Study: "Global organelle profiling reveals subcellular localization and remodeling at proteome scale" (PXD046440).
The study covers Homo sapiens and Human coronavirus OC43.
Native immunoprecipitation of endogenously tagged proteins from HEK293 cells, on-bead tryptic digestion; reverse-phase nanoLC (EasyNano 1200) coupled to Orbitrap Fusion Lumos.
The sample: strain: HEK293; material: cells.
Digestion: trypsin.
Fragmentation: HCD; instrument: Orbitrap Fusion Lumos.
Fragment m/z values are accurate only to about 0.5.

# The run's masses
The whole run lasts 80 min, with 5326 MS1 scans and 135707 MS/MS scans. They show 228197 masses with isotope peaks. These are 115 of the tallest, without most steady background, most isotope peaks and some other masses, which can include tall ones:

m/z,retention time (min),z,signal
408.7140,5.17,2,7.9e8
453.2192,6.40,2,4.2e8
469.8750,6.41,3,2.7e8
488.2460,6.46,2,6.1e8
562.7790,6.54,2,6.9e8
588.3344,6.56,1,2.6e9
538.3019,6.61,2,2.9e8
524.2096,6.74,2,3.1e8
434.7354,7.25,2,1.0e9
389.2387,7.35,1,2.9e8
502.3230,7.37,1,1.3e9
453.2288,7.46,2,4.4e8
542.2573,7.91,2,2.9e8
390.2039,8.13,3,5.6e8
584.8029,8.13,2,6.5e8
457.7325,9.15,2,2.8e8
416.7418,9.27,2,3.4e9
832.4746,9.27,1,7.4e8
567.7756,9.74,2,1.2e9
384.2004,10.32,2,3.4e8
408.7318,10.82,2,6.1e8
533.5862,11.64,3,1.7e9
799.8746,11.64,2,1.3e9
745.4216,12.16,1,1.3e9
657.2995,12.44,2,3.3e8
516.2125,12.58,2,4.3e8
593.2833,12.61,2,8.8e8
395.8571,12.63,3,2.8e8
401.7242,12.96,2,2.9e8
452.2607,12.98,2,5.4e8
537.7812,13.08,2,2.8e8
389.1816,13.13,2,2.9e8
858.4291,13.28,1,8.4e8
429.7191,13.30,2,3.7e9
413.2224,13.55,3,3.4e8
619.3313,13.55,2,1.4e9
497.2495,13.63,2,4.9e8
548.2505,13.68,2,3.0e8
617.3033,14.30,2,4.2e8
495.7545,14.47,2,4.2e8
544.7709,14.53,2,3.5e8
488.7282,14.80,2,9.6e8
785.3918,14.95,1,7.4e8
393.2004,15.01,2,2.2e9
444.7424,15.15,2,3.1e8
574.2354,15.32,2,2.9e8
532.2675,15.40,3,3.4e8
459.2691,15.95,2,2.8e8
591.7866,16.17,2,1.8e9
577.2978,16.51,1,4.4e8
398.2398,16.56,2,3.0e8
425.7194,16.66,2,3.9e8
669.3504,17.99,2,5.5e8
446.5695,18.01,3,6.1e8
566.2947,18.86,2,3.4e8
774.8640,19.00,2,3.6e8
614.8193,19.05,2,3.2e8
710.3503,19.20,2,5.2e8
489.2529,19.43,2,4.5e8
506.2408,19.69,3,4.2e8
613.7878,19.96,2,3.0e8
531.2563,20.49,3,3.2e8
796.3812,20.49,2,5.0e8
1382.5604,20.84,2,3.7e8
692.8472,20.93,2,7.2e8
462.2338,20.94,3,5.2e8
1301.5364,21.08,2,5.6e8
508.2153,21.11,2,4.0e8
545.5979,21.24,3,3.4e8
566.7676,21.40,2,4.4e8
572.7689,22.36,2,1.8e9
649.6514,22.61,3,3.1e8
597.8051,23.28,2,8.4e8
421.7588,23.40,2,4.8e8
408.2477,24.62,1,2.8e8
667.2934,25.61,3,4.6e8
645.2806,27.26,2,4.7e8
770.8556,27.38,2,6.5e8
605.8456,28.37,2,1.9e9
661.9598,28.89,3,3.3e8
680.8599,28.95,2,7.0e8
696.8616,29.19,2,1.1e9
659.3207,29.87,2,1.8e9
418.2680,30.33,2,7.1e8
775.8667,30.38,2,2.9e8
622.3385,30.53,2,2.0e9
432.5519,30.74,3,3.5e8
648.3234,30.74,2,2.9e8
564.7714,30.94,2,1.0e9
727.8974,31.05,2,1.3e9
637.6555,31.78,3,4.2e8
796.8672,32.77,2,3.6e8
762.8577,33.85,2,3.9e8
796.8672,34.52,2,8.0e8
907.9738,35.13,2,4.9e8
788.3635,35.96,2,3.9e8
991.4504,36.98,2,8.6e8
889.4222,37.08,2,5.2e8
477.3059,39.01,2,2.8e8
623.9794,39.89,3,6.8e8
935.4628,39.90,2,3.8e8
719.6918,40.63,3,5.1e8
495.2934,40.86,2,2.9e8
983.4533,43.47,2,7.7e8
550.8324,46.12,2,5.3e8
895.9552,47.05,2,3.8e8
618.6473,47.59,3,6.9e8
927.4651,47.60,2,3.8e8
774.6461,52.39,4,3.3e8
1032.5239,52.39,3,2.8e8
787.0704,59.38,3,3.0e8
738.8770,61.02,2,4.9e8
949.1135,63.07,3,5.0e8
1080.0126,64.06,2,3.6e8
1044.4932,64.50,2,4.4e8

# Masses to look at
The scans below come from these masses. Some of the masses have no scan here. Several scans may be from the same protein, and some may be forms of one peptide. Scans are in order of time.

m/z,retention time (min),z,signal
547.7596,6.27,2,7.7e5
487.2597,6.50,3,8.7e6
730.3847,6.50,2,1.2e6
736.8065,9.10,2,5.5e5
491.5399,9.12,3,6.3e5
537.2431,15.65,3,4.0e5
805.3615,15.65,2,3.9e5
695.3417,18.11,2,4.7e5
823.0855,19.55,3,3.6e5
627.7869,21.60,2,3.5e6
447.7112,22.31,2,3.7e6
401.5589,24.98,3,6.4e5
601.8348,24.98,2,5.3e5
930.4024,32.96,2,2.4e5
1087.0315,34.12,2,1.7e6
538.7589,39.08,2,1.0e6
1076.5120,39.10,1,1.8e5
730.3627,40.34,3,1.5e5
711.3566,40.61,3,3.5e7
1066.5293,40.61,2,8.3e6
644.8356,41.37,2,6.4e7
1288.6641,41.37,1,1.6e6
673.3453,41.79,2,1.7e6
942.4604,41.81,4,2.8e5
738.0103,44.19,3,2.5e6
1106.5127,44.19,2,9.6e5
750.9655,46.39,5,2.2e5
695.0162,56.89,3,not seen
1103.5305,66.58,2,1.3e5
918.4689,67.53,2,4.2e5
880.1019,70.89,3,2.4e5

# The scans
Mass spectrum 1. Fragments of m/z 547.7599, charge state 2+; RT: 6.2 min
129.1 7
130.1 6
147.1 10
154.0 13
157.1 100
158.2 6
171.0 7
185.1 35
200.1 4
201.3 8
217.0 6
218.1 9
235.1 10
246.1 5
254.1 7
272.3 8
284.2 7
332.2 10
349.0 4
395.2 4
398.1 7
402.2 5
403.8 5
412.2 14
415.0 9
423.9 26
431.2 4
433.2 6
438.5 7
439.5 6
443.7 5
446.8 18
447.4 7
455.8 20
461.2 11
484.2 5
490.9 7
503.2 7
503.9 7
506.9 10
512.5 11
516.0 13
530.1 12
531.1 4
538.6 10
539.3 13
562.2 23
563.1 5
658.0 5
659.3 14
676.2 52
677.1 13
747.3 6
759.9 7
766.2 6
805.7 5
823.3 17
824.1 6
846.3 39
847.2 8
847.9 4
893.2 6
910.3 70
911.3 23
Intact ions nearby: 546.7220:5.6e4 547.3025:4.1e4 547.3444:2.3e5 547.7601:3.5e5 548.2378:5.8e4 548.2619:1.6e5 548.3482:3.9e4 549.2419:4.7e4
Peaks accounted for: y1 (147.1) | y2 (218.1) | y3 (332.2) | y4 (461.2) | y5 (562.2) | y6 (676.2) | y7 (823.3) | y7++ (412.2) | y8 (910.3) | y8++ (455.8) | y9++ (512.5) | b2 (185.1) | b3 (272.3) | y1-H2O (129.1) | y2-H2O (200.1) | y6-NH3 (659.3) | y8-H2O++ (446.8) | b3-H2O (254.1) | a2 (157.1) | prec-H2O++ (538.6) | y5 iso1 (563.1) | y6 iso1 (677.1) | y7 iso1 (824.1) | y8 iso1 (911.3)
Leading candidate: ALSM(+15.99)NTENAK (confident)
From: Isoform 6 of Sodium bicarbonate cotransporter 3 (SLC4A7, Q9Y6M7-6) (or a close relative)

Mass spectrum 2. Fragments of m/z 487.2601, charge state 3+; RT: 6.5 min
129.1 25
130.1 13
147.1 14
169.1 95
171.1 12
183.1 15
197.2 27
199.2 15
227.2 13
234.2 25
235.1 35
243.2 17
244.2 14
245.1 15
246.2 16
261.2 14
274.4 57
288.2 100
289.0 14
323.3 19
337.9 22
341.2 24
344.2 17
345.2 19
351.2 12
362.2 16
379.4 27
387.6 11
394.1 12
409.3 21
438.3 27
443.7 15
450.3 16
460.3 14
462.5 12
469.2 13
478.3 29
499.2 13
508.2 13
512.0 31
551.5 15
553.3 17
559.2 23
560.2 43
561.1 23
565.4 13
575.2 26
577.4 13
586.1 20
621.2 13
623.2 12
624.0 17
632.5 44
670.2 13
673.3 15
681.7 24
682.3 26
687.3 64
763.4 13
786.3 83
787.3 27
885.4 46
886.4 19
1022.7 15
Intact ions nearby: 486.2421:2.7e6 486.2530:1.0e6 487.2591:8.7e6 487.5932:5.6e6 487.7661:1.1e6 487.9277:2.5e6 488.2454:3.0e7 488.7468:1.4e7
Peaks accounted for: y1 (147.1) | y2 (234.2) | y3 (362.2) | y4 (499.2) | y5 (586.1) | y6 (687.3) | y7 (786.3) | y8 (885.4) | y8++ (443.7) | y9 (1022.7) | y9++ (512.0) | y10++ (560.2) | y12++ (632.5) | y13++ (682.3) | b2 (197.2) | b4 (341.2) | b5 (438.3) | b6 (575.2) | b6++ (288.2) | b7++ (337.9) | b8++ (387.6) | y1-H2O (129.1) | y6-NH3 (670.2) | a2 (169.1) | y6++ or y3-H2O (344.2) | y7 iso1 (787.3) | y8 iso1 (886.4)
Leading candidate: PVGSPHVVTSHQSK (confident)
From: Ensconsin (MAP7, Q14244)

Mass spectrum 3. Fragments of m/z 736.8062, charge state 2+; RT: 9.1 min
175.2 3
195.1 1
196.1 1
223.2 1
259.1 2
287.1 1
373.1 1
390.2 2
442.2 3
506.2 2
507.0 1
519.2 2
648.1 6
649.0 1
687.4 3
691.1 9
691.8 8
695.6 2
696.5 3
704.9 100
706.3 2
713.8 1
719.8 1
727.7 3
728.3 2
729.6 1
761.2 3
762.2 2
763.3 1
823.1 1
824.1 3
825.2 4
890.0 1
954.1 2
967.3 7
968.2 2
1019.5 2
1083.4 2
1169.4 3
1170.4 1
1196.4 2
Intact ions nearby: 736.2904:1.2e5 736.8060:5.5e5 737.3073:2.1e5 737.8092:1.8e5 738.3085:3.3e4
Peaks accounted for: y1 (175.2) | y3 (390.2) | y4 (519.2) | y5 (648.1) | y8 (967.3) | y10 (1169.4) | b4 (506.2) | b7 (825.2) | b9 (1083.4) | prec-H2O++ (727.7) | y5 iso1 (649.0) | y8 iso1 (968.2)
Leading candidate: M(+15.99)RSDGFDEESQR (confident)
From: Uncharacterized protein NKAPD1 (NKAPD1, Q6ZUT1)

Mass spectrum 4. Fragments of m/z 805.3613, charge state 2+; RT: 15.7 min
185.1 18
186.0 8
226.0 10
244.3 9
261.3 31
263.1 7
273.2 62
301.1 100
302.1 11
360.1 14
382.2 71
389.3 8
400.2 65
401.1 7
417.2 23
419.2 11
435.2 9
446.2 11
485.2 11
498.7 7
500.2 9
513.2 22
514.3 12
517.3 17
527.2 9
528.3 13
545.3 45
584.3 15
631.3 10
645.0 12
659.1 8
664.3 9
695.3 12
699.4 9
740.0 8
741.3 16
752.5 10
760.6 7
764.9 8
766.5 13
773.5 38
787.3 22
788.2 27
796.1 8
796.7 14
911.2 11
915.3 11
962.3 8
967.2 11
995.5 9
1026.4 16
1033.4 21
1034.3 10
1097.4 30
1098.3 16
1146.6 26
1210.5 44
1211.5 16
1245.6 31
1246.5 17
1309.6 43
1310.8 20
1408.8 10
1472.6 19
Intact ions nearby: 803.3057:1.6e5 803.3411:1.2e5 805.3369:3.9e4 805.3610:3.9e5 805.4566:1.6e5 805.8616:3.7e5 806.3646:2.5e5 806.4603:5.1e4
Peaks accounted for: y2 (261.3) | y4 (419.2) | y6 (695.3) | y9 (1026.4) | y10 (1097.4) | y11 (1210.5) | y12 (1309.6) | y13 (1472.6) | b2 (301.1) | b3 (400.2) | b4 (513.2) | b5 (584.3) | b6 (699.4) | b8 (915.3) | b3-H2O (382.2) | a2 (273.2) | a4 (485.2) | y10 iso1 (1098.3) | y11 iso1 (1211.5) | y12 iso1 (1310.8)
Leading candidate: HYVIADTDEM(+15.99)SANK (confident)
From: UDP-N-acetylglucosamine transferase subunit ALG14 (ALG14, Q96F25)

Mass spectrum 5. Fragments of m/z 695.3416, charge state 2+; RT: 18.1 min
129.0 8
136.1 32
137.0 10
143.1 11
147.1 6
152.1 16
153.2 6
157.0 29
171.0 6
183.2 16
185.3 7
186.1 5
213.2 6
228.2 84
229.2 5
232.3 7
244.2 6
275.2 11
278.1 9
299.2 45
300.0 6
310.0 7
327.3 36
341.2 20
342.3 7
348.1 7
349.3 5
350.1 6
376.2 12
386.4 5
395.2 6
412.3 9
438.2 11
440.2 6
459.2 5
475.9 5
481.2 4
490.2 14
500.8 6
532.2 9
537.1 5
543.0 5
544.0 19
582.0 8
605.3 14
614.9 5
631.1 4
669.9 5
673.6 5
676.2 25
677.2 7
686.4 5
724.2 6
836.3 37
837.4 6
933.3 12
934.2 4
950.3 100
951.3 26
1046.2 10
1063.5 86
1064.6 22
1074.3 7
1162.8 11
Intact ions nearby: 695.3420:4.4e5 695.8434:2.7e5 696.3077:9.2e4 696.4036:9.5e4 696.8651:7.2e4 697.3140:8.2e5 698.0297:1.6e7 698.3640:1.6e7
Peaks accounted for: y1 (147.1) | y3 (275.2) | y4 (376.2) | y5 (490.2) | y6 (605.3) | y7 (676.2) | y8 (836.3) | y9 (950.3) | y9++ (475.9) | y10 (1063.5) | y10++ (532.2) | y11++ (582.0) | b2 (157.0) | b3 (228.2) | b4 (327.3) | b5 (440.2) | y9-NH3 (933.3) | a4 (299.2) | a5 (412.3) | a2 or y1-H2O (129.0) | y7 iso1 (677.2) | y8 iso1 (837.4) | y9-NH3 iso1 (934.2) | y9 iso1 (951.3) | y10 iso1 (1064.6)
Leading candidate: VGAVINC(+57.02)ADNTGAK (confident)
From: Large ribosomal subunit protein uL14 (RPL23, P62829)

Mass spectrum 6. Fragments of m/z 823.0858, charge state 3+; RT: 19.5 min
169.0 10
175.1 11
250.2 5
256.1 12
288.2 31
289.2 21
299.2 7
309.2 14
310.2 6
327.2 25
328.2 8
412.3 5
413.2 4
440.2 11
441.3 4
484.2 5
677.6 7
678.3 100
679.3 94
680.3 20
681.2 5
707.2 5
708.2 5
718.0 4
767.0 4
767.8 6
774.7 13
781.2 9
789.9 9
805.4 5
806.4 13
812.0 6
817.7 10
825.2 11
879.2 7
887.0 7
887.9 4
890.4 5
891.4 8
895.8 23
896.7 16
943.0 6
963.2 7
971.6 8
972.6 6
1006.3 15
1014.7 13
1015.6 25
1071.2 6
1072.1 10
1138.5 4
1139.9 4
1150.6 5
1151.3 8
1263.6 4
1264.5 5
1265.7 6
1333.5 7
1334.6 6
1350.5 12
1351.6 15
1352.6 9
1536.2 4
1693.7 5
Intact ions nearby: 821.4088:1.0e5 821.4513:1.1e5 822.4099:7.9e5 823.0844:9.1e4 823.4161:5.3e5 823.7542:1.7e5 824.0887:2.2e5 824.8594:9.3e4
Peaks accounted for: y1 (175.1) | y2 (288.2) | y4 (484.2) | y6 (678.3) | y8 (890.4) | y19++ (1014.7) | y20++ (1071.2) | b2 (169.0) | b3 (256.1) | b4 (327.2) | b5 (440.2) | b16++ (789.9) | b18++ (895.8) | b4-H2O (309.2) | a4 (299.2) | a5 (412.3) | b5 iso1 (441.3)
Leading candidate: PASAISGQNNNHSGNKPDPPPVLR (probable)
From: Ensconsin (MAP7, Q14244)

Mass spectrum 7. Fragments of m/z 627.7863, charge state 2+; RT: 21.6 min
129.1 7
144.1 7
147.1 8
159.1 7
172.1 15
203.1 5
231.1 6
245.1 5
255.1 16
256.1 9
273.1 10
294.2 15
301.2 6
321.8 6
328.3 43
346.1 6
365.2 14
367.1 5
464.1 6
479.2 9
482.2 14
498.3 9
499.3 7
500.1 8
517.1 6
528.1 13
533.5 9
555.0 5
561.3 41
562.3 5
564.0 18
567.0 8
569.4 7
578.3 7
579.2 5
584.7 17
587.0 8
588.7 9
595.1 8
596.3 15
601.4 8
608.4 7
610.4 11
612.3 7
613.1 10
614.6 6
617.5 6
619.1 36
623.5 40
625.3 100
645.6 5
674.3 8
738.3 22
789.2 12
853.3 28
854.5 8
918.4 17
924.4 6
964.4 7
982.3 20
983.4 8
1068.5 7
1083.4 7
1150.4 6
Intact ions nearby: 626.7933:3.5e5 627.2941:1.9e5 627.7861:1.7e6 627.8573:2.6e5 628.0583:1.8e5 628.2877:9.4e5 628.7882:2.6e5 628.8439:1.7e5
Peaks accounted for: y1 (147.1) | y2 (294.2) | y3 (365.2) | y4 (528.1) | y5 (625.3) | y6 (738.3) | y7 (853.3) | y8 (982.3) | y9 (1083.4) | b2 (172.1) | b3 (273.1) | b5 (517.1) | y1-H2O (129.1) | y8-H2O (964.4) | b3-H2O (255.1) | b5-NH3 (500.1) | b6-H2O (612.3) | a2 (144.1) | a3 (245.1) | prec-H2O++ (619.1) | y7 iso1 (854.5) | y8 iso1 (983.4)
Leading candidate: NGTEDLPYAM(+15.99)K (confident)
From: Sterol-4-alpha-carboxylate 3-dehydrogenase, decarboxylating (NSDHL, Q15738)

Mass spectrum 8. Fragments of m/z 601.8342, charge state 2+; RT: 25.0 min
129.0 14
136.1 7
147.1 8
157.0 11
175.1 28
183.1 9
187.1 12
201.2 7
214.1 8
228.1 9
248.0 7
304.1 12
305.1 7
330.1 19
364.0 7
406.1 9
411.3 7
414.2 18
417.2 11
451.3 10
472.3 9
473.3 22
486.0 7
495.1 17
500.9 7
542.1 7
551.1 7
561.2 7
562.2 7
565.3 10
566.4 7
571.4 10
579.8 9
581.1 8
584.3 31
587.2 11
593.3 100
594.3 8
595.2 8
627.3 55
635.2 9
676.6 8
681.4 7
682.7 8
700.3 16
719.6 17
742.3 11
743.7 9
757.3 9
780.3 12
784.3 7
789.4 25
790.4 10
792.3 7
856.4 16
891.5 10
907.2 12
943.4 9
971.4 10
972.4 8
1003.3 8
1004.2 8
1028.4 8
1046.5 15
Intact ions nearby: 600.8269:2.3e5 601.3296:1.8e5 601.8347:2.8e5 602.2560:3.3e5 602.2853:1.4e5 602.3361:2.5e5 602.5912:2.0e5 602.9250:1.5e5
Peaks accounted for: y1 (175.1) | y7 (789.4) | y10 (1046.5) | b2 (228.1) | b4 (414.2) | b7 (681.4) | b8 (780.3) | y1-H2O (157.0) | y2-H2O (304.1) | y5-H2O (561.2) | y5-NH3 (562.2) | a1 (129.0) | y7 iso1 (790.4)
Leading candidate: RAGEPLGVTFR (confident)
From: Protein PALS2 (PALS2, Q9NZW5)

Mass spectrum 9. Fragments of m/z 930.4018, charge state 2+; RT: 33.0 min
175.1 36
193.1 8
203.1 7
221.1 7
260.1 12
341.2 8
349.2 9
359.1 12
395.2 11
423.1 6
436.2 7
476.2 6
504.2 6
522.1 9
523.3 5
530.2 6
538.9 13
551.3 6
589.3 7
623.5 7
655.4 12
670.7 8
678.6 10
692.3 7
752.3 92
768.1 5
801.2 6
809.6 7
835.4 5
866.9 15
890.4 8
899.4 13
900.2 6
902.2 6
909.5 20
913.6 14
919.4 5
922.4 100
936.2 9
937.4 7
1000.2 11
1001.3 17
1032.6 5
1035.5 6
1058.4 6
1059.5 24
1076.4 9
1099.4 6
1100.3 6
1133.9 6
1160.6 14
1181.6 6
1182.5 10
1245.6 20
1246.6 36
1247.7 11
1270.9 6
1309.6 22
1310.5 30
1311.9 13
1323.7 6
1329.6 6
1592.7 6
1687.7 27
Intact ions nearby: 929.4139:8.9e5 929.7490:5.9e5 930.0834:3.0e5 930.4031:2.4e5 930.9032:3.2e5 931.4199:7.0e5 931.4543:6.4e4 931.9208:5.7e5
Peaks accounted for: y4 (522.1) | y6 (752.3) | y7 (899.4) | y8 (1000.2) | y9 (1099.4) | y11 (1309.6) | y11++ (655.4) | b2 (203.1) | b3 (260.1) | b4 (423.1) | b5 (551.3) | y4-H2O (504.2) | a4 (395.2) | a12 (1310.5) | y1 or a2 (175.1)
Leading candidate: AMGYQPLVTM(+15.99)DDAM(+15.99)ER (confident)
From: Sterol-4-alpha-carboxylate 3-dehydrogenase, decarboxylating (NSDHL, Q15738)

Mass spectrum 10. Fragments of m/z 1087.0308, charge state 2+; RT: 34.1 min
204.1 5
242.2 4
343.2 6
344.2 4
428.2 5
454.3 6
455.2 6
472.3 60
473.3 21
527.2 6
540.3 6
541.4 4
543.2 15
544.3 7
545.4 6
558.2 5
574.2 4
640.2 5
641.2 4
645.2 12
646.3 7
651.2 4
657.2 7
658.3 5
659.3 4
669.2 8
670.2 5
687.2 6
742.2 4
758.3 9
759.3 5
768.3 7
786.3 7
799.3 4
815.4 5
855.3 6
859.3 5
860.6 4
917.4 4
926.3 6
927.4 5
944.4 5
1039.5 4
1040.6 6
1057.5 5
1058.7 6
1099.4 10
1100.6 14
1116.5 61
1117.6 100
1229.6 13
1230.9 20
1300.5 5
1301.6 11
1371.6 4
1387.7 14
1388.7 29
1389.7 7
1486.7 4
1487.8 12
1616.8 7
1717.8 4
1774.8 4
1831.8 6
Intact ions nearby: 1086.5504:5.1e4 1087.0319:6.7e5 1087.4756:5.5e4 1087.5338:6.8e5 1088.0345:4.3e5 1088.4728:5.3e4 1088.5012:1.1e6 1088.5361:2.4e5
Peaks accounted for: y2 (204.1) | y5 (472.3) | y6 (543.2) | y7 (657.2) | y8 (758.3) | y9 (859.3) | y11 (1116.5) | y12 (1229.6) | y13 (1300.5) | y14 (1387.7) | y15 (1486.7) | y22++ (1058.7) | b3 (242.2) | b4 (343.2) | b7 (558.2) | b8 (687.2) | b9 (786.3) | b11 (944.4) | b12 (1057.5) | y5-H2O (454.3) | y5-NH3 (455.2) | y7-NH3 (640.2) | y11-NH3 (1099.4) | b7-H2O (540.3) | b8-H2O (669.2) | b9-H2O (768.3) | b10-H2O (855.3) | b11-H2O (926.3) | b12-H2O (1039.5) | y5 iso1 (473.3) | y6 iso1 (544.3) | b8-H2O iso1 (670.2) | y8 iso1 (759.3)
Leading candidate: GALTGGTEVSALPC(+57.02)TTNAPGNGK (confident)
From: Ensconsin (MAP7, Q14244)

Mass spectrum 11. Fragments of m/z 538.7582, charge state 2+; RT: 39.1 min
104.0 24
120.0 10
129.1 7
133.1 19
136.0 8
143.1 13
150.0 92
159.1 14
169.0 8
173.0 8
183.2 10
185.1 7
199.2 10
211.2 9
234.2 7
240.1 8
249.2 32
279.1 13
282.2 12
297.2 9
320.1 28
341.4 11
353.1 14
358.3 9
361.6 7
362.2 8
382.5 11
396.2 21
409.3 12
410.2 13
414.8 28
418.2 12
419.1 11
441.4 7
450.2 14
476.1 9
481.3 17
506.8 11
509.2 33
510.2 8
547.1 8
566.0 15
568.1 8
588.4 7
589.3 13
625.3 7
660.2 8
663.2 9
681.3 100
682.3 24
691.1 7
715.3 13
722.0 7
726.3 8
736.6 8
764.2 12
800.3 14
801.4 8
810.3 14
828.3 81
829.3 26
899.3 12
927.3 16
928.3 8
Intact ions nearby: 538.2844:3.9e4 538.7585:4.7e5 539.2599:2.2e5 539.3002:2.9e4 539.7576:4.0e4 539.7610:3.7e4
Peaks accounted for: y1 (150.0) | y2 (249.2) | y3 (396.2) | y5 (568.1) | b2 (211.2) | b3 (282.2) | b4 (353.1) | b5 (410.2) | b6 (509.2) | b8 (681.3) | b9 (828.3) | b10 (927.3) | b8-H2O (663.2) | b9-H2O (810.3) | a9 (800.3) | imm(M) (104.0) | b6 iso1 (510.2) | b8 iso1 (682.3) | b9 iso1 (829.3) | b10 iso1 (928.3)
Leading candidate: LPAAGVGDM(+15.99)VM (confident)
From: Large ribosomal subunit protein uL14 (RPL23, P62829)

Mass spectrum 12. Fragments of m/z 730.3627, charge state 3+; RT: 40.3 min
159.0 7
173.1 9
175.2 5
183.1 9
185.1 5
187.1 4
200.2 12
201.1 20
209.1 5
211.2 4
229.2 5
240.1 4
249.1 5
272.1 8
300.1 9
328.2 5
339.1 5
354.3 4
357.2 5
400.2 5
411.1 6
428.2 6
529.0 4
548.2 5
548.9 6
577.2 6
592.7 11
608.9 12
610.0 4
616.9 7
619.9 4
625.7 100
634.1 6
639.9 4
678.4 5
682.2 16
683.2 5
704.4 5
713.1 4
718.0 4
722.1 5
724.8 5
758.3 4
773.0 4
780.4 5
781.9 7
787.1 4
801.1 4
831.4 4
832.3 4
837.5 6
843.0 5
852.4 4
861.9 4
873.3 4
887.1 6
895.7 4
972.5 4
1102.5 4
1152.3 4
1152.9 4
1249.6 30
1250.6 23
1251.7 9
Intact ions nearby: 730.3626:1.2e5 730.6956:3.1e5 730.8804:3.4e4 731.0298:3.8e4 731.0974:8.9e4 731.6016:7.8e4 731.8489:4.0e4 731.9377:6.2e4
Peaks accounted for: y1 (175.2) | y10 (1249.6) | y10++ (625.7) | y11++ (682.2) | y13++ (781.9) | y14++ (831.4) | y15++ (895.7) | b2 (201.1) | b3 (272.1) | b4 (400.2) | y5-H2O (780.4) | b2-H2O (183.1) | a2 (173.1) | imm(W) (159.0) | y10 iso1 (1250.6)
Leading candidate: AEAQQVEALPGPSLDQWH(+57.02)R (probable)
From: ADP-ribosylation factor-like protein 6-interacting protein 4 (ARL6IP4, Q66PJ3)

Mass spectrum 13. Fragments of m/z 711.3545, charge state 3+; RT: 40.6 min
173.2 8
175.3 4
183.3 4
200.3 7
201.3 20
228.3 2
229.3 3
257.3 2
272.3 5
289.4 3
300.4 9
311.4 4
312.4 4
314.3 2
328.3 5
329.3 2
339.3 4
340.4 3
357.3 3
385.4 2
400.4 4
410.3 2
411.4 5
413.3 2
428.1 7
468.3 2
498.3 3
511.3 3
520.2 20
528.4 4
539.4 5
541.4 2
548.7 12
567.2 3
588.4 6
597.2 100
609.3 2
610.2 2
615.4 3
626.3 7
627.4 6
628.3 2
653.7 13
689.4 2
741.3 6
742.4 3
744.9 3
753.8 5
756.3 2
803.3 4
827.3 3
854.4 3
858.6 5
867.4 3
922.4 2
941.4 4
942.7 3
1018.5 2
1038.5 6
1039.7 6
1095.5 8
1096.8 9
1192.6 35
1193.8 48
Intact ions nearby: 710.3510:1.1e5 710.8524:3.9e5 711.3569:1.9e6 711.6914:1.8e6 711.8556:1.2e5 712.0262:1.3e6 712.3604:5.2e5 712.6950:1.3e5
Relative to scan 12, this peptide measures about 57.02 Da lighter. Shifted by that mass, divided by the ion's charge: scan 12's y10 to 1192.6, y10++ to 597.2, y11++ to 653.7.
Peaks accounted for: y3 (498.3) | y4 (626.3) | y5 (741.3) | y6 (854.4) | y7 (941.4) | y8 (1038.5) | y8++ (520.2) | y9 (1095.5) | y9++ (548.7) | y10 (1192.6) | y10++ (597.2) | y11++ (653.7) | b5 (528.4) | b7 (756.3) | b8 (827.3) | b5-NH3 (511.3) | b6-NH3 (610.2) | y5 iso1 (742.4)
Leading candidate: AEAQQVEALPGPSLDQWHR (confident)
From: ADP-ribosylation factor-like protein 6-interacting protein 4 (ARL6IP4, Q66PJ3)

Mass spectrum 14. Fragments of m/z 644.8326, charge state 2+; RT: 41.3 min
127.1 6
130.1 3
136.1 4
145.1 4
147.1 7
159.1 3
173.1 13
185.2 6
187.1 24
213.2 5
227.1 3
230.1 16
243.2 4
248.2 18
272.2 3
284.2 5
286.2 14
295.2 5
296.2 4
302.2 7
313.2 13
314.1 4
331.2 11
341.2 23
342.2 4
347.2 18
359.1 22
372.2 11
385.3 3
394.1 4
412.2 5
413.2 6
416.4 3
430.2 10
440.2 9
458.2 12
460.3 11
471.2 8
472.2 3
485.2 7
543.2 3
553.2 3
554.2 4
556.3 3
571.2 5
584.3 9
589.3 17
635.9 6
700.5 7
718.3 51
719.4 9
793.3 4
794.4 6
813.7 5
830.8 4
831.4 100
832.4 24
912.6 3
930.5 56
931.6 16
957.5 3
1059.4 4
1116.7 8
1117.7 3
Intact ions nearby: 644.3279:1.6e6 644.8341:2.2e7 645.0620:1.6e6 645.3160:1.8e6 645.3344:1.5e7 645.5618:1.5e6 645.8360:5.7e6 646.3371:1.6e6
Peaks accounted for: y1 (147.1) | y2 (248.2) | y3 (347.2) | y4 (460.3) | y5 (589.3) | y6 (718.3) | y7 (831.4) | y7++ (416.4) | y8 (930.5) | y10 (1116.7) | b2 (173.1) | b4 (359.1) | b5 (458.2) | b6 (571.2) | y1-NH3 (130.1) | y8-H2O (912.6) | b4-H2O (341.2) | b5-H2O (440.2) | b6-H2O (553.2) | a2 (145.1) | a4 (331.2) | a5 (430.2) | a6 (543.2) | b3 or y2-H2O (230.1) | prec-H2O++ (635.9) | y6 iso1 (719.4) | y7 iso1 (832.4) | y8 iso1 (931.6) | y10 iso1 (1117.7)
Leading candidate: GDGEVLEEIVTK (confident)
From: ADP-ribosylation factor-like protein 6-interacting protein 4 (ARL6IP4, Q66PJ3)

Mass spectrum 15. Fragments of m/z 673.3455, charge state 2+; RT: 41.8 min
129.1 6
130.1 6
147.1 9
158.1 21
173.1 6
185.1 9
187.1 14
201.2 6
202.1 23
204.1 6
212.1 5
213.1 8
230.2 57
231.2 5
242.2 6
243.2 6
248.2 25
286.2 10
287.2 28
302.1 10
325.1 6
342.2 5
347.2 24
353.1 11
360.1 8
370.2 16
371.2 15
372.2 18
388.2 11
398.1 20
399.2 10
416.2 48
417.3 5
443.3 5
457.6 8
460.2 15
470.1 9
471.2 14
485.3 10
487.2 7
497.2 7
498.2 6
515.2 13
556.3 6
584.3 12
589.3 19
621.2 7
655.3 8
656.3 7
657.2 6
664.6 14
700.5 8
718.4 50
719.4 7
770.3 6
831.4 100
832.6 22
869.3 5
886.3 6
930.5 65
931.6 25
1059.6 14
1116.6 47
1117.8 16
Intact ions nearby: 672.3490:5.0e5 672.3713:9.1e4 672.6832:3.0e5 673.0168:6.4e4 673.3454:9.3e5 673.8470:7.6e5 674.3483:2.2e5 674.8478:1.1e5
Peaks accounted for: y1 (147.1) | y2 (248.2) | y3 (347.2) | y4 (460.2) | y5 (589.3) | y6 (718.4) | y7 (831.4) | y8 (930.5) | y9 (1059.6) | y10 (1116.6) | b2 (230.2) | b3 (287.2) | b4 (416.2) | b5 (515.2) | b8 (886.3) | y1-H2O (129.1) | y4-NH3 (443.3) | y6-H2O (700.5) | b2-H2O (212.1) | b4-H2O (398.1) | b5-H2O (497.2) | a2 (202.1) | a4 (388.2) | a5 (487.2) | prec-H2O++ (664.6) | b4 iso1 (417.3) | y6 iso1 (719.4) | y7 iso1 (832.6) | y8 iso1 (931.6) | y10 iso1 (1117.8)
Leading candidate: GD(+57.02)GEVLEEIVTK (unlikely) or (+57.02)-GDGEVLEEIVTK (unlikely)
Localization is not certain.
From: ADP-ribosylation factor-like protein 6-interacting protein 4 (ARL6IP4, Q66PJ3), if the peptide is right

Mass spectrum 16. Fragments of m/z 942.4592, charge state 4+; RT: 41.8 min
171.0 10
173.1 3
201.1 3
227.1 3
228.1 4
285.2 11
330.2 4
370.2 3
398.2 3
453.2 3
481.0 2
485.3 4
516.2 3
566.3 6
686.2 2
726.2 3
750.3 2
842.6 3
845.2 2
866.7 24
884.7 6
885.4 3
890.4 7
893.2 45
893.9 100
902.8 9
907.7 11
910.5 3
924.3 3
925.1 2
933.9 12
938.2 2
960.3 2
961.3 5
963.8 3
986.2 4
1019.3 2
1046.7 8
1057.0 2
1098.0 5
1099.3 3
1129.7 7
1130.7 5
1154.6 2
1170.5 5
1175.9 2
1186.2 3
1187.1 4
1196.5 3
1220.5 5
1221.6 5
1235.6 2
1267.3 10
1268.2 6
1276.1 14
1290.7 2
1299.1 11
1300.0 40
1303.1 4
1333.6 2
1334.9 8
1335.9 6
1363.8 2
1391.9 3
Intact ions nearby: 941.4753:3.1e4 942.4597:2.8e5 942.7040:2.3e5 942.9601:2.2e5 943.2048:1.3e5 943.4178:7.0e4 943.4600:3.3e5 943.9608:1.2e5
Peaks accounted for: y13++ (750.3) | y20++ (1129.7) | y21++ (1186.2) | y23++ (1299.1) | y23+++ (866.7) | y24++ (1334.9) | b2 (171.0) | b3 (285.2) | b4 (398.2) | b5 (485.3) | b12 (1170.5) | b13 (1267.3) | b13 iso1 (1268.2)
Leading candidate: GINLSSGDQNLAPEIGM(+15.99)QEIALHSGEEPHAEEHLK (probable)
From: Protein SON (SON, P18583)

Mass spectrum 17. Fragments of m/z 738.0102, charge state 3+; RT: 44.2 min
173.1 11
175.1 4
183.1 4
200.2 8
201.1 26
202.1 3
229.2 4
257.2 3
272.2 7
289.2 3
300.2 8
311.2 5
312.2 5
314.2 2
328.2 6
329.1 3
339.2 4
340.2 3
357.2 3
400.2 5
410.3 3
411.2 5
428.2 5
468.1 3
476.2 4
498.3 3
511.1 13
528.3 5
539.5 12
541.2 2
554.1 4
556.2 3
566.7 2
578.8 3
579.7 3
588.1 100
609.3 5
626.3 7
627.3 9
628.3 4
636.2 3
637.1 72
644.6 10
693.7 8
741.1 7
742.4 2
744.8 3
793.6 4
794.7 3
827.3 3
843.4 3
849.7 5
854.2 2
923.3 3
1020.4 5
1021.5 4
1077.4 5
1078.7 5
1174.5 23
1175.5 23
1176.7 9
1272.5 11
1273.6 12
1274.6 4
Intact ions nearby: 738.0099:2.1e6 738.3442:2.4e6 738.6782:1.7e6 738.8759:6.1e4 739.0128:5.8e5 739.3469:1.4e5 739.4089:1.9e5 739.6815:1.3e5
Against scan 12, the neutral mass is about 22.94 Da heavier. Recurring here: scan 12's b2, b3, b4 and y1. Shifted by that mass, divided by the ion's charge: scan 12's y10 to 1272.5, y10++ to 637.1, y11++ to 693.7.
Peaks accounted for: y1 (175.1) | y2 (312.2) | y3 (498.3) | y4 (626.3) | y10 (1272.5) | y10++ (637.1) | y11++ (693.7) | b2 (201.1) | b3 (272.2) | b4 (400.2) | b5 (528.3) | b6 (627.3) | y11-H3PO4++ (644.6) | b2-H2O (183.1) | a2 (173.1) | y9++ or y10-H3PO4++ (588.1) | y10-H3PO4 or b12-NH3 (1174.5) | b6 iso1 (628.3)
Leading candidate: AEAQQVEALPGPS(+79.97)LDQWHR (confident)
From: ADP-ribosylation factor-like protein 6-interacting protein 4 (ARL6IP4, Q66PJ3)

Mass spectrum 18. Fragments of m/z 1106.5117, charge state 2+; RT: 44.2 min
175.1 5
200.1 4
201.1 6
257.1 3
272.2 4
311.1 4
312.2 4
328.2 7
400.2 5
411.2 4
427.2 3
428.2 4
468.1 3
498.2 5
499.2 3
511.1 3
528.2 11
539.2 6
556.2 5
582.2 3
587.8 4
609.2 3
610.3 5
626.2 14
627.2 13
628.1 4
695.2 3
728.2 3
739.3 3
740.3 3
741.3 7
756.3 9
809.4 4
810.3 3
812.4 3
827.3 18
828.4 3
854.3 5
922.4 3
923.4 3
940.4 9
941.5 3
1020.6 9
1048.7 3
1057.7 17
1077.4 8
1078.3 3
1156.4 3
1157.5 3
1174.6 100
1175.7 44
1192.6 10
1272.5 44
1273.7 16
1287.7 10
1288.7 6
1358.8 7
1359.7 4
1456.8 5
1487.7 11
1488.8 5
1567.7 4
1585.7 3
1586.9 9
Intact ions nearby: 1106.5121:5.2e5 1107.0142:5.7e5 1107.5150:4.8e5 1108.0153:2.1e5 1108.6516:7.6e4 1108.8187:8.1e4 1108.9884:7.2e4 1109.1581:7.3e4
Same neutral mass as scan 17, in a different charge state and at about the same time. Recurring here: scan 17's b4, b5, b6, y1, y2, y3, y4 and y10.
Peaks accounted for: y1 (175.1) | y2 (312.2) | y3 (498.2) | y4 (626.2) | y5 (741.3) | y6 (854.3) | y10 (1272.5) | y13 (1585.7) | b2 (201.1) | b3 (272.2) | b4 (400.2) | b5 (528.2) | b6 (627.2) | b7 (756.3) | b8 (827.3) | b9 (940.4) | y9-H2O (1157.5) | y9-H3PO4++ (539.2) | y10-H3PO4 (1174.6) | y10-H3PO4++ (587.8) | y11-H3PO4 (1287.7) | y13-H3PO4 (1487.7) | y13-H2O (1567.7) | y14-H3PO4 (1586.9) | b5-NH3 (511.1) | b6-NH3 (610.3) | b7-NH3 (739.3) | b8-H2O (809.4) | b9-H2O (922.4) | y8-H3PO4 or b10-NH3 (1020.6) | y9-H3PO4 or b11-NH3 (1077.4) | prec-H3PO4++ (1057.7) | b6 iso1 (628.1) | b8 iso1 (828.4) | b9 iso1 (941.5) | y10-H3PO4 iso1 (1175.7) | y10 iso1 (1273.7) | y11-H3PO4 iso1 (1288.7)
Leading candidate: AEAQQVEALPGPS(+79.97)LDQWHR (probable)
From: ADP-ribosylation factor-like protein 6-interacting protein 4 (ARL6IP4, Q66PJ3)

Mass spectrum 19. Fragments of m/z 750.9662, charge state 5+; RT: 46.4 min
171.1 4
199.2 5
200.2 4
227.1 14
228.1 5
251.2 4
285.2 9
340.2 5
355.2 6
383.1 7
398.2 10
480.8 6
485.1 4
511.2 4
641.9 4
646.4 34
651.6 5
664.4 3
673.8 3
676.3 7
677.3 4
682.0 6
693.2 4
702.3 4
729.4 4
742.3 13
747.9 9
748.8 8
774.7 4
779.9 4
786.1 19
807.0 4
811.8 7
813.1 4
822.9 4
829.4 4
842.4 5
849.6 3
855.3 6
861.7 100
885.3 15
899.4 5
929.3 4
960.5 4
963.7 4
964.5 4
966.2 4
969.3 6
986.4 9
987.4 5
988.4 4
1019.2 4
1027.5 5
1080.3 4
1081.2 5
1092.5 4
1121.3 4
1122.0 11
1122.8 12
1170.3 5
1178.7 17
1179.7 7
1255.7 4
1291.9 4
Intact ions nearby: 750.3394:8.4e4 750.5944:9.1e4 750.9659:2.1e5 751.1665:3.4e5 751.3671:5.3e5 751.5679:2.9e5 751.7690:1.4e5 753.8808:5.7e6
Compared with scan 16, this peptide measures about 16.01 Da lighter. Recurring here: scan 16's b2, b3 and b4. Shifted by that mass, divided by the ion's charge: that scan's y20++ to 1122.0.
Peaks accounted for: y8 (960.5) | y17++ (963.7) | y18++ (1027.5) | y20++ (1122.0) | y21+++ (786.1) | b2 (171.1) | b3 (285.2) | b4 (398.2) | b10 (986.4) | b17++ (849.6) | y20-H2O+++ or y20-NH3+++ (742.3) | b10 iso1 (987.4)
Leading candidate: GINLSSGDQNLAPEIGMQEIALHSGEEPHAEEHLK (confident)
From: Protein SON (SON, P18583)

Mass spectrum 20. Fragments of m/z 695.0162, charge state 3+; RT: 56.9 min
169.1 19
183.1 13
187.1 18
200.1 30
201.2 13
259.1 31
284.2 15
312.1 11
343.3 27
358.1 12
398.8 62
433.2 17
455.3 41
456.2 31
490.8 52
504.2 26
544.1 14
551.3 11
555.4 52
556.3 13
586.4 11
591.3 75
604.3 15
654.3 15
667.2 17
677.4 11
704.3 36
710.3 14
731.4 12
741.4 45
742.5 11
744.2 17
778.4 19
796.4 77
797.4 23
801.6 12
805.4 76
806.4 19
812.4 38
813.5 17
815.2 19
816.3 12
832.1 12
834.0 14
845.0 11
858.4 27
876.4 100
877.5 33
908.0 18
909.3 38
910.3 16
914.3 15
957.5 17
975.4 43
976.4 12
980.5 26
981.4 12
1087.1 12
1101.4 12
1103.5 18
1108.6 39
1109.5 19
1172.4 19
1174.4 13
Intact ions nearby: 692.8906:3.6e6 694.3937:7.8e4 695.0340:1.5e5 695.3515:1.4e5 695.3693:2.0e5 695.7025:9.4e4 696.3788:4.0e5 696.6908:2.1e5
Peaks accounted for: y3 (343.3) | y5 (555.4) | y6 (654.3) | y7 (741.4) | y8 (812.4) | y16++ (815.2) | b2 (259.1) | b3 (358.1) | b4 (455.3) | b10 (1101.4) | b10++ (551.3) | b11 (1172.4) | b16-H2O++ (805.4) | a7 (744.2) | y5 iso1 (556.3) | y7 iso1 (742.5) | y8 iso1 (813.5)
Leading candidate: EEVPEGMEEAAVASVVLPAR (confident)
From: Bcl-2-like protein 13 (BCL2L13, Q9BXK5)

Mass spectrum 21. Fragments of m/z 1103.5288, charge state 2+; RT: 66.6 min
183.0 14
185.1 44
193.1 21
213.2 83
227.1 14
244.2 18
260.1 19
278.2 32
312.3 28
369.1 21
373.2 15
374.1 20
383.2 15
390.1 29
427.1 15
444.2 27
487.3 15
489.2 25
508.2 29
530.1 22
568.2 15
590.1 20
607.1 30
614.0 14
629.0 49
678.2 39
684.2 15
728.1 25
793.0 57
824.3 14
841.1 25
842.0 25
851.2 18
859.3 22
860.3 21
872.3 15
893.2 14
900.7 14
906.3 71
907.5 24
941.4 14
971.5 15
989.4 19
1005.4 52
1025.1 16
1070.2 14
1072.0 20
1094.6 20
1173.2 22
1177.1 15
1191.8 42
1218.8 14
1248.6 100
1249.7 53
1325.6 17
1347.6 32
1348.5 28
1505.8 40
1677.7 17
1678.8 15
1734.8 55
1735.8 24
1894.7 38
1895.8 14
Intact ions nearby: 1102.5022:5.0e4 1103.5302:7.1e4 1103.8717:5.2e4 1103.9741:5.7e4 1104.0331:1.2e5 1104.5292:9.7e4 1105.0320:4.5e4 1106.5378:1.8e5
Peaks accounted for: y2 (278.2) | y4 (508.2) | y5 (607.1) | y6 (678.2) | y7 (793.0) | y8 (906.3) | y9 (1005.4) | y10 (1191.8) | y11 (1248.6) | y12 (1347.6) | y14 (1505.8) | y16 (1677.7) | y17 (1734.8) | y18 (1894.7) | b2 (213.2) | b3 (312.3) | b9 (859.3) | y2-H2O (260.1) | y5-NH3 (590.1) | b6-H2O (568.2) | a2 (185.1) | a4 (444.2) | prec-H2O++ (1094.6) | y11 iso1 (1249.7) | y12 iso1 (1348.5) | y16 iso1 (1678.8) | y17 iso1 (1735.8) | y18 iso1 (1895.8)
Leading candidate: VLVC(+57.02)GGDGTVGWVLDAVDDMK (confident)
From: Diacylglycerol kinase epsilon (DGKE, P52429)

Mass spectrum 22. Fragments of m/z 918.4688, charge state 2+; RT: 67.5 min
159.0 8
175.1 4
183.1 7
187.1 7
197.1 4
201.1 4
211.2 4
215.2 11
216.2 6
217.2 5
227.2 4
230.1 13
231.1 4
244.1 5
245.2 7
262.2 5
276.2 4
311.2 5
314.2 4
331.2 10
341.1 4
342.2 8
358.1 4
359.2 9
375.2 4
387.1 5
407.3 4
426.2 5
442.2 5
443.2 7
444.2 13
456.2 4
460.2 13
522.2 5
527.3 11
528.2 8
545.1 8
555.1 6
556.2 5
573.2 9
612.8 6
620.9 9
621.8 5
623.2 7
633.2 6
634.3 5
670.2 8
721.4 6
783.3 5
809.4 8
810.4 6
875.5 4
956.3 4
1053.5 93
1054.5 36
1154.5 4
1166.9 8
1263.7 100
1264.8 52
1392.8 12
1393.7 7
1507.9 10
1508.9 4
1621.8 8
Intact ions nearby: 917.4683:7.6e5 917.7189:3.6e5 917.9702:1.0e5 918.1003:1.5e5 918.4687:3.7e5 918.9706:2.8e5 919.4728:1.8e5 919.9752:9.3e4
Peaks accounted for: y1 (175.1) | y2 (262.2) | y3 (375.2) | y4 (522.2) | y5 (623.2) | y6 (809.4) | y7 (956.3) | y8 (1053.5) | y8++ (527.3) | y9 (1166.9) | y10 (1263.7) | y11 (1392.8) | y12 (1507.9) | y13 (1621.8) | b2 (215.2) | b4 (444.2) | b5 (573.2) | b6 (670.2) | b7 (783.3) | y2-H2O (244.1) | y2-NH3 (245.2) | y3-NH3 (358.1) | b2-H2O (197.1) | b3-H2O (311.2) | b4-H2O (426.2) | b5-H2O (555.1) | a2 (187.1) | a5 (545.1) | imm(W) (159.0) | y8 iso1 (1054.5) | y10 iso1 (1264.8) | y11 iso1 (1393.7) | y12 iso1 (1508.9)
Leading candidate: ITNDEPIPFWTFLSR (confident)
From: Sterol-4-alpha-carboxylate 3-dehydrogenase, decarboxylating (NSDHL, Q15738)

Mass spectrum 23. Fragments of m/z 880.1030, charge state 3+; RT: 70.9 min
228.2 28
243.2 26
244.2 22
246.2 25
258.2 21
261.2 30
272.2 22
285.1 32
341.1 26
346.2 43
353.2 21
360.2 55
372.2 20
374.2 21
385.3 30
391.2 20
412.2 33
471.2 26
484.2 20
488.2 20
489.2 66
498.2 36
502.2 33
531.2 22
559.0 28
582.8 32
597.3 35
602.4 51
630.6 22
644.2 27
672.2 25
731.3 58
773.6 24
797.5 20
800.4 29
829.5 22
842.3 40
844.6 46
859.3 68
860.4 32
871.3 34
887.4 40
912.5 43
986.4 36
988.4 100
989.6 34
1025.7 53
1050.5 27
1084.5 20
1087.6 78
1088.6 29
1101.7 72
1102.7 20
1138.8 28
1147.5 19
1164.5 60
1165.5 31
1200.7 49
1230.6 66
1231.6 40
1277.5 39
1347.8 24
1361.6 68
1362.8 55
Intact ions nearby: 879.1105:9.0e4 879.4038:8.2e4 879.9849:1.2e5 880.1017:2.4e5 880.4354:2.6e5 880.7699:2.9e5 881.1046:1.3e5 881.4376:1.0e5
Peaks accounted for: y2 (246.2) | y3 (360.2) | y4 (489.2) | y5 (602.4) | y6 (731.3) | y7 (859.3) | y8 (988.4) | y9 (1101.7) | y10 (1230.6) | y11 (1361.6) | b3 (285.1) | b5++ (243.2) | b9 (887.4) | b10 (1050.5) | b11 (1164.5) | b11++ (582.8) | b12 (1277.5) | y4-H2O (471.2) | y9-NH3 (1084.5) | b11-NH3 (1147.5) | b2 or y2-H2O (228.2) | y7 iso1 (860.4) | y8 iso1 (989.6) | y9 iso1 (1102.7) | b11 iso1 (1165.5) | y10 iso1 (1231.6) | y11 iso1 (1362.8)
Leading candidate: LNGLSSSVEYNIMELEQELENVK (confident)
From: Limb region 1 protein homolog (LMBR1, Q8WVP7)

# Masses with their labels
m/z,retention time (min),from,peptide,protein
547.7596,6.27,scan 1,ALSM(+15.99)NTENAK,SLC4A7 (or a close relative)
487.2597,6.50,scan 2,PVGSPHVVTSHQSK,MAP7
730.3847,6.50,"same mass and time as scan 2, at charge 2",PVGSPHVVTSHQSK,MAP7
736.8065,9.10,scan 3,M(+15.99)RSDGFDEESQR,NKAPD1
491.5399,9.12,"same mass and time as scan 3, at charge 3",M(+15.99)RSDGFDEESQR,NKAPD1
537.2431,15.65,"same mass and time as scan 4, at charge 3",HYVIADTDEM(+15.99)SANK,ALG14
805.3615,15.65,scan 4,HYVIADTDEM(+15.99)SANK,ALG14
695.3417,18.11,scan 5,VGAVINC(+57.02)ADNTGAK,RPL23
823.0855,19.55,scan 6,PASAISGQNNNHSGNKPDPPPVLR,MAP7
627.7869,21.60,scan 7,NGTEDLPYAM(+15.99)K,NSDHL
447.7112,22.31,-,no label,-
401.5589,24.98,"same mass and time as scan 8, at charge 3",RAGEPLGVTFR,PALS2
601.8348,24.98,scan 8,RAGEPLGVTFR,PALS2
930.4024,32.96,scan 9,AMGYQPLVTM(+15.99)DDAM(+15.99)ER,NSDHL
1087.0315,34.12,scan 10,GALTGGTEVSALPC(+57.02)TTNAPGNGK,MAP7
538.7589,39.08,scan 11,LPAAGVGDM(+15.99)VM,RPL23
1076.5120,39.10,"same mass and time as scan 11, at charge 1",LPAAGVGDM(+15.99)VM,RPL23
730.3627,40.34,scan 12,AEAQQVEALPGPSLDQWH(+57.02)R,ARL6IP4
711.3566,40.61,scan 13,AEAQQVEALPGPSLDQWHR,ARL6IP4
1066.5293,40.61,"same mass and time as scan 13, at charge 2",AEAQQVEALPGPSLDQWHR,ARL6IP4
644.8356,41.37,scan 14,GDGEVLEEIVTK,ARL6IP4
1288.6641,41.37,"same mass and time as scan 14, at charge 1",GDGEVLEEIVTK,ARL6IP4
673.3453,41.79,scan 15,GD(+57.02)GEVLEEIVTK (only a guess),"ARL6IP4, if the peptide is right"
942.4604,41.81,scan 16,GINLSSGDQNLAPEIGM(+15.99)QEIALHSGEEPHAEEHLK,SON
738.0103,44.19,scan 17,AEAQQVEALPGPS(+79.97)LDQWHR,ARL6IP4
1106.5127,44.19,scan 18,AEAQQVEALPGPS(+79.97)LDQWHR,ARL6IP4
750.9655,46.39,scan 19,GINLSSGDQNLAPEIGMQEIALHSGEEPHAEEHLK,SON
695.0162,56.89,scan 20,EEVPEGMEEAAVASVVLPAR,BCL2L13
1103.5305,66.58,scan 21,VLVC(+57.02)GGDGTVGWVLDAVDDMK,DGKE
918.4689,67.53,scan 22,ITNDEPIPFWTFLSR,NSDHL
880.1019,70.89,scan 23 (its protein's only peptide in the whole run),LNGLSSSVEYNIMELEQELENVK,LMBR1 (rests on one peptide)

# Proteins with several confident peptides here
- Scans 2, 6 and 10: 3 peptides of Ensconsin (MAP7, Q14244). These scans cover residues 39-62 and 631-667 of its 749 residues.
- Scans 5 and 11: 2 peptides of Large ribosomal subunit protein uL14 (RPL23, P62829). These scans cover residues 22-35 and 52-62 of its 140 residues.
- Scans 7, 9 and 22: 3 peptides of Sterol-4-alpha-carboxylate 3-dehydrogenase, decarboxylating (NSDHL, Q15738). These scans cover residues 157-167, 267-281 and 346-361 of its 373 residues.
- Scans 12, 13, 14, 17 and 18: 2 peptides of ADP-ribosylation factor-like protein 6-interacting protein 4 (ARL6IP4, Q66PJ3). These scans cover residues 129-147 and 200-211 of its 237 residues. Scan 15 may belong here too.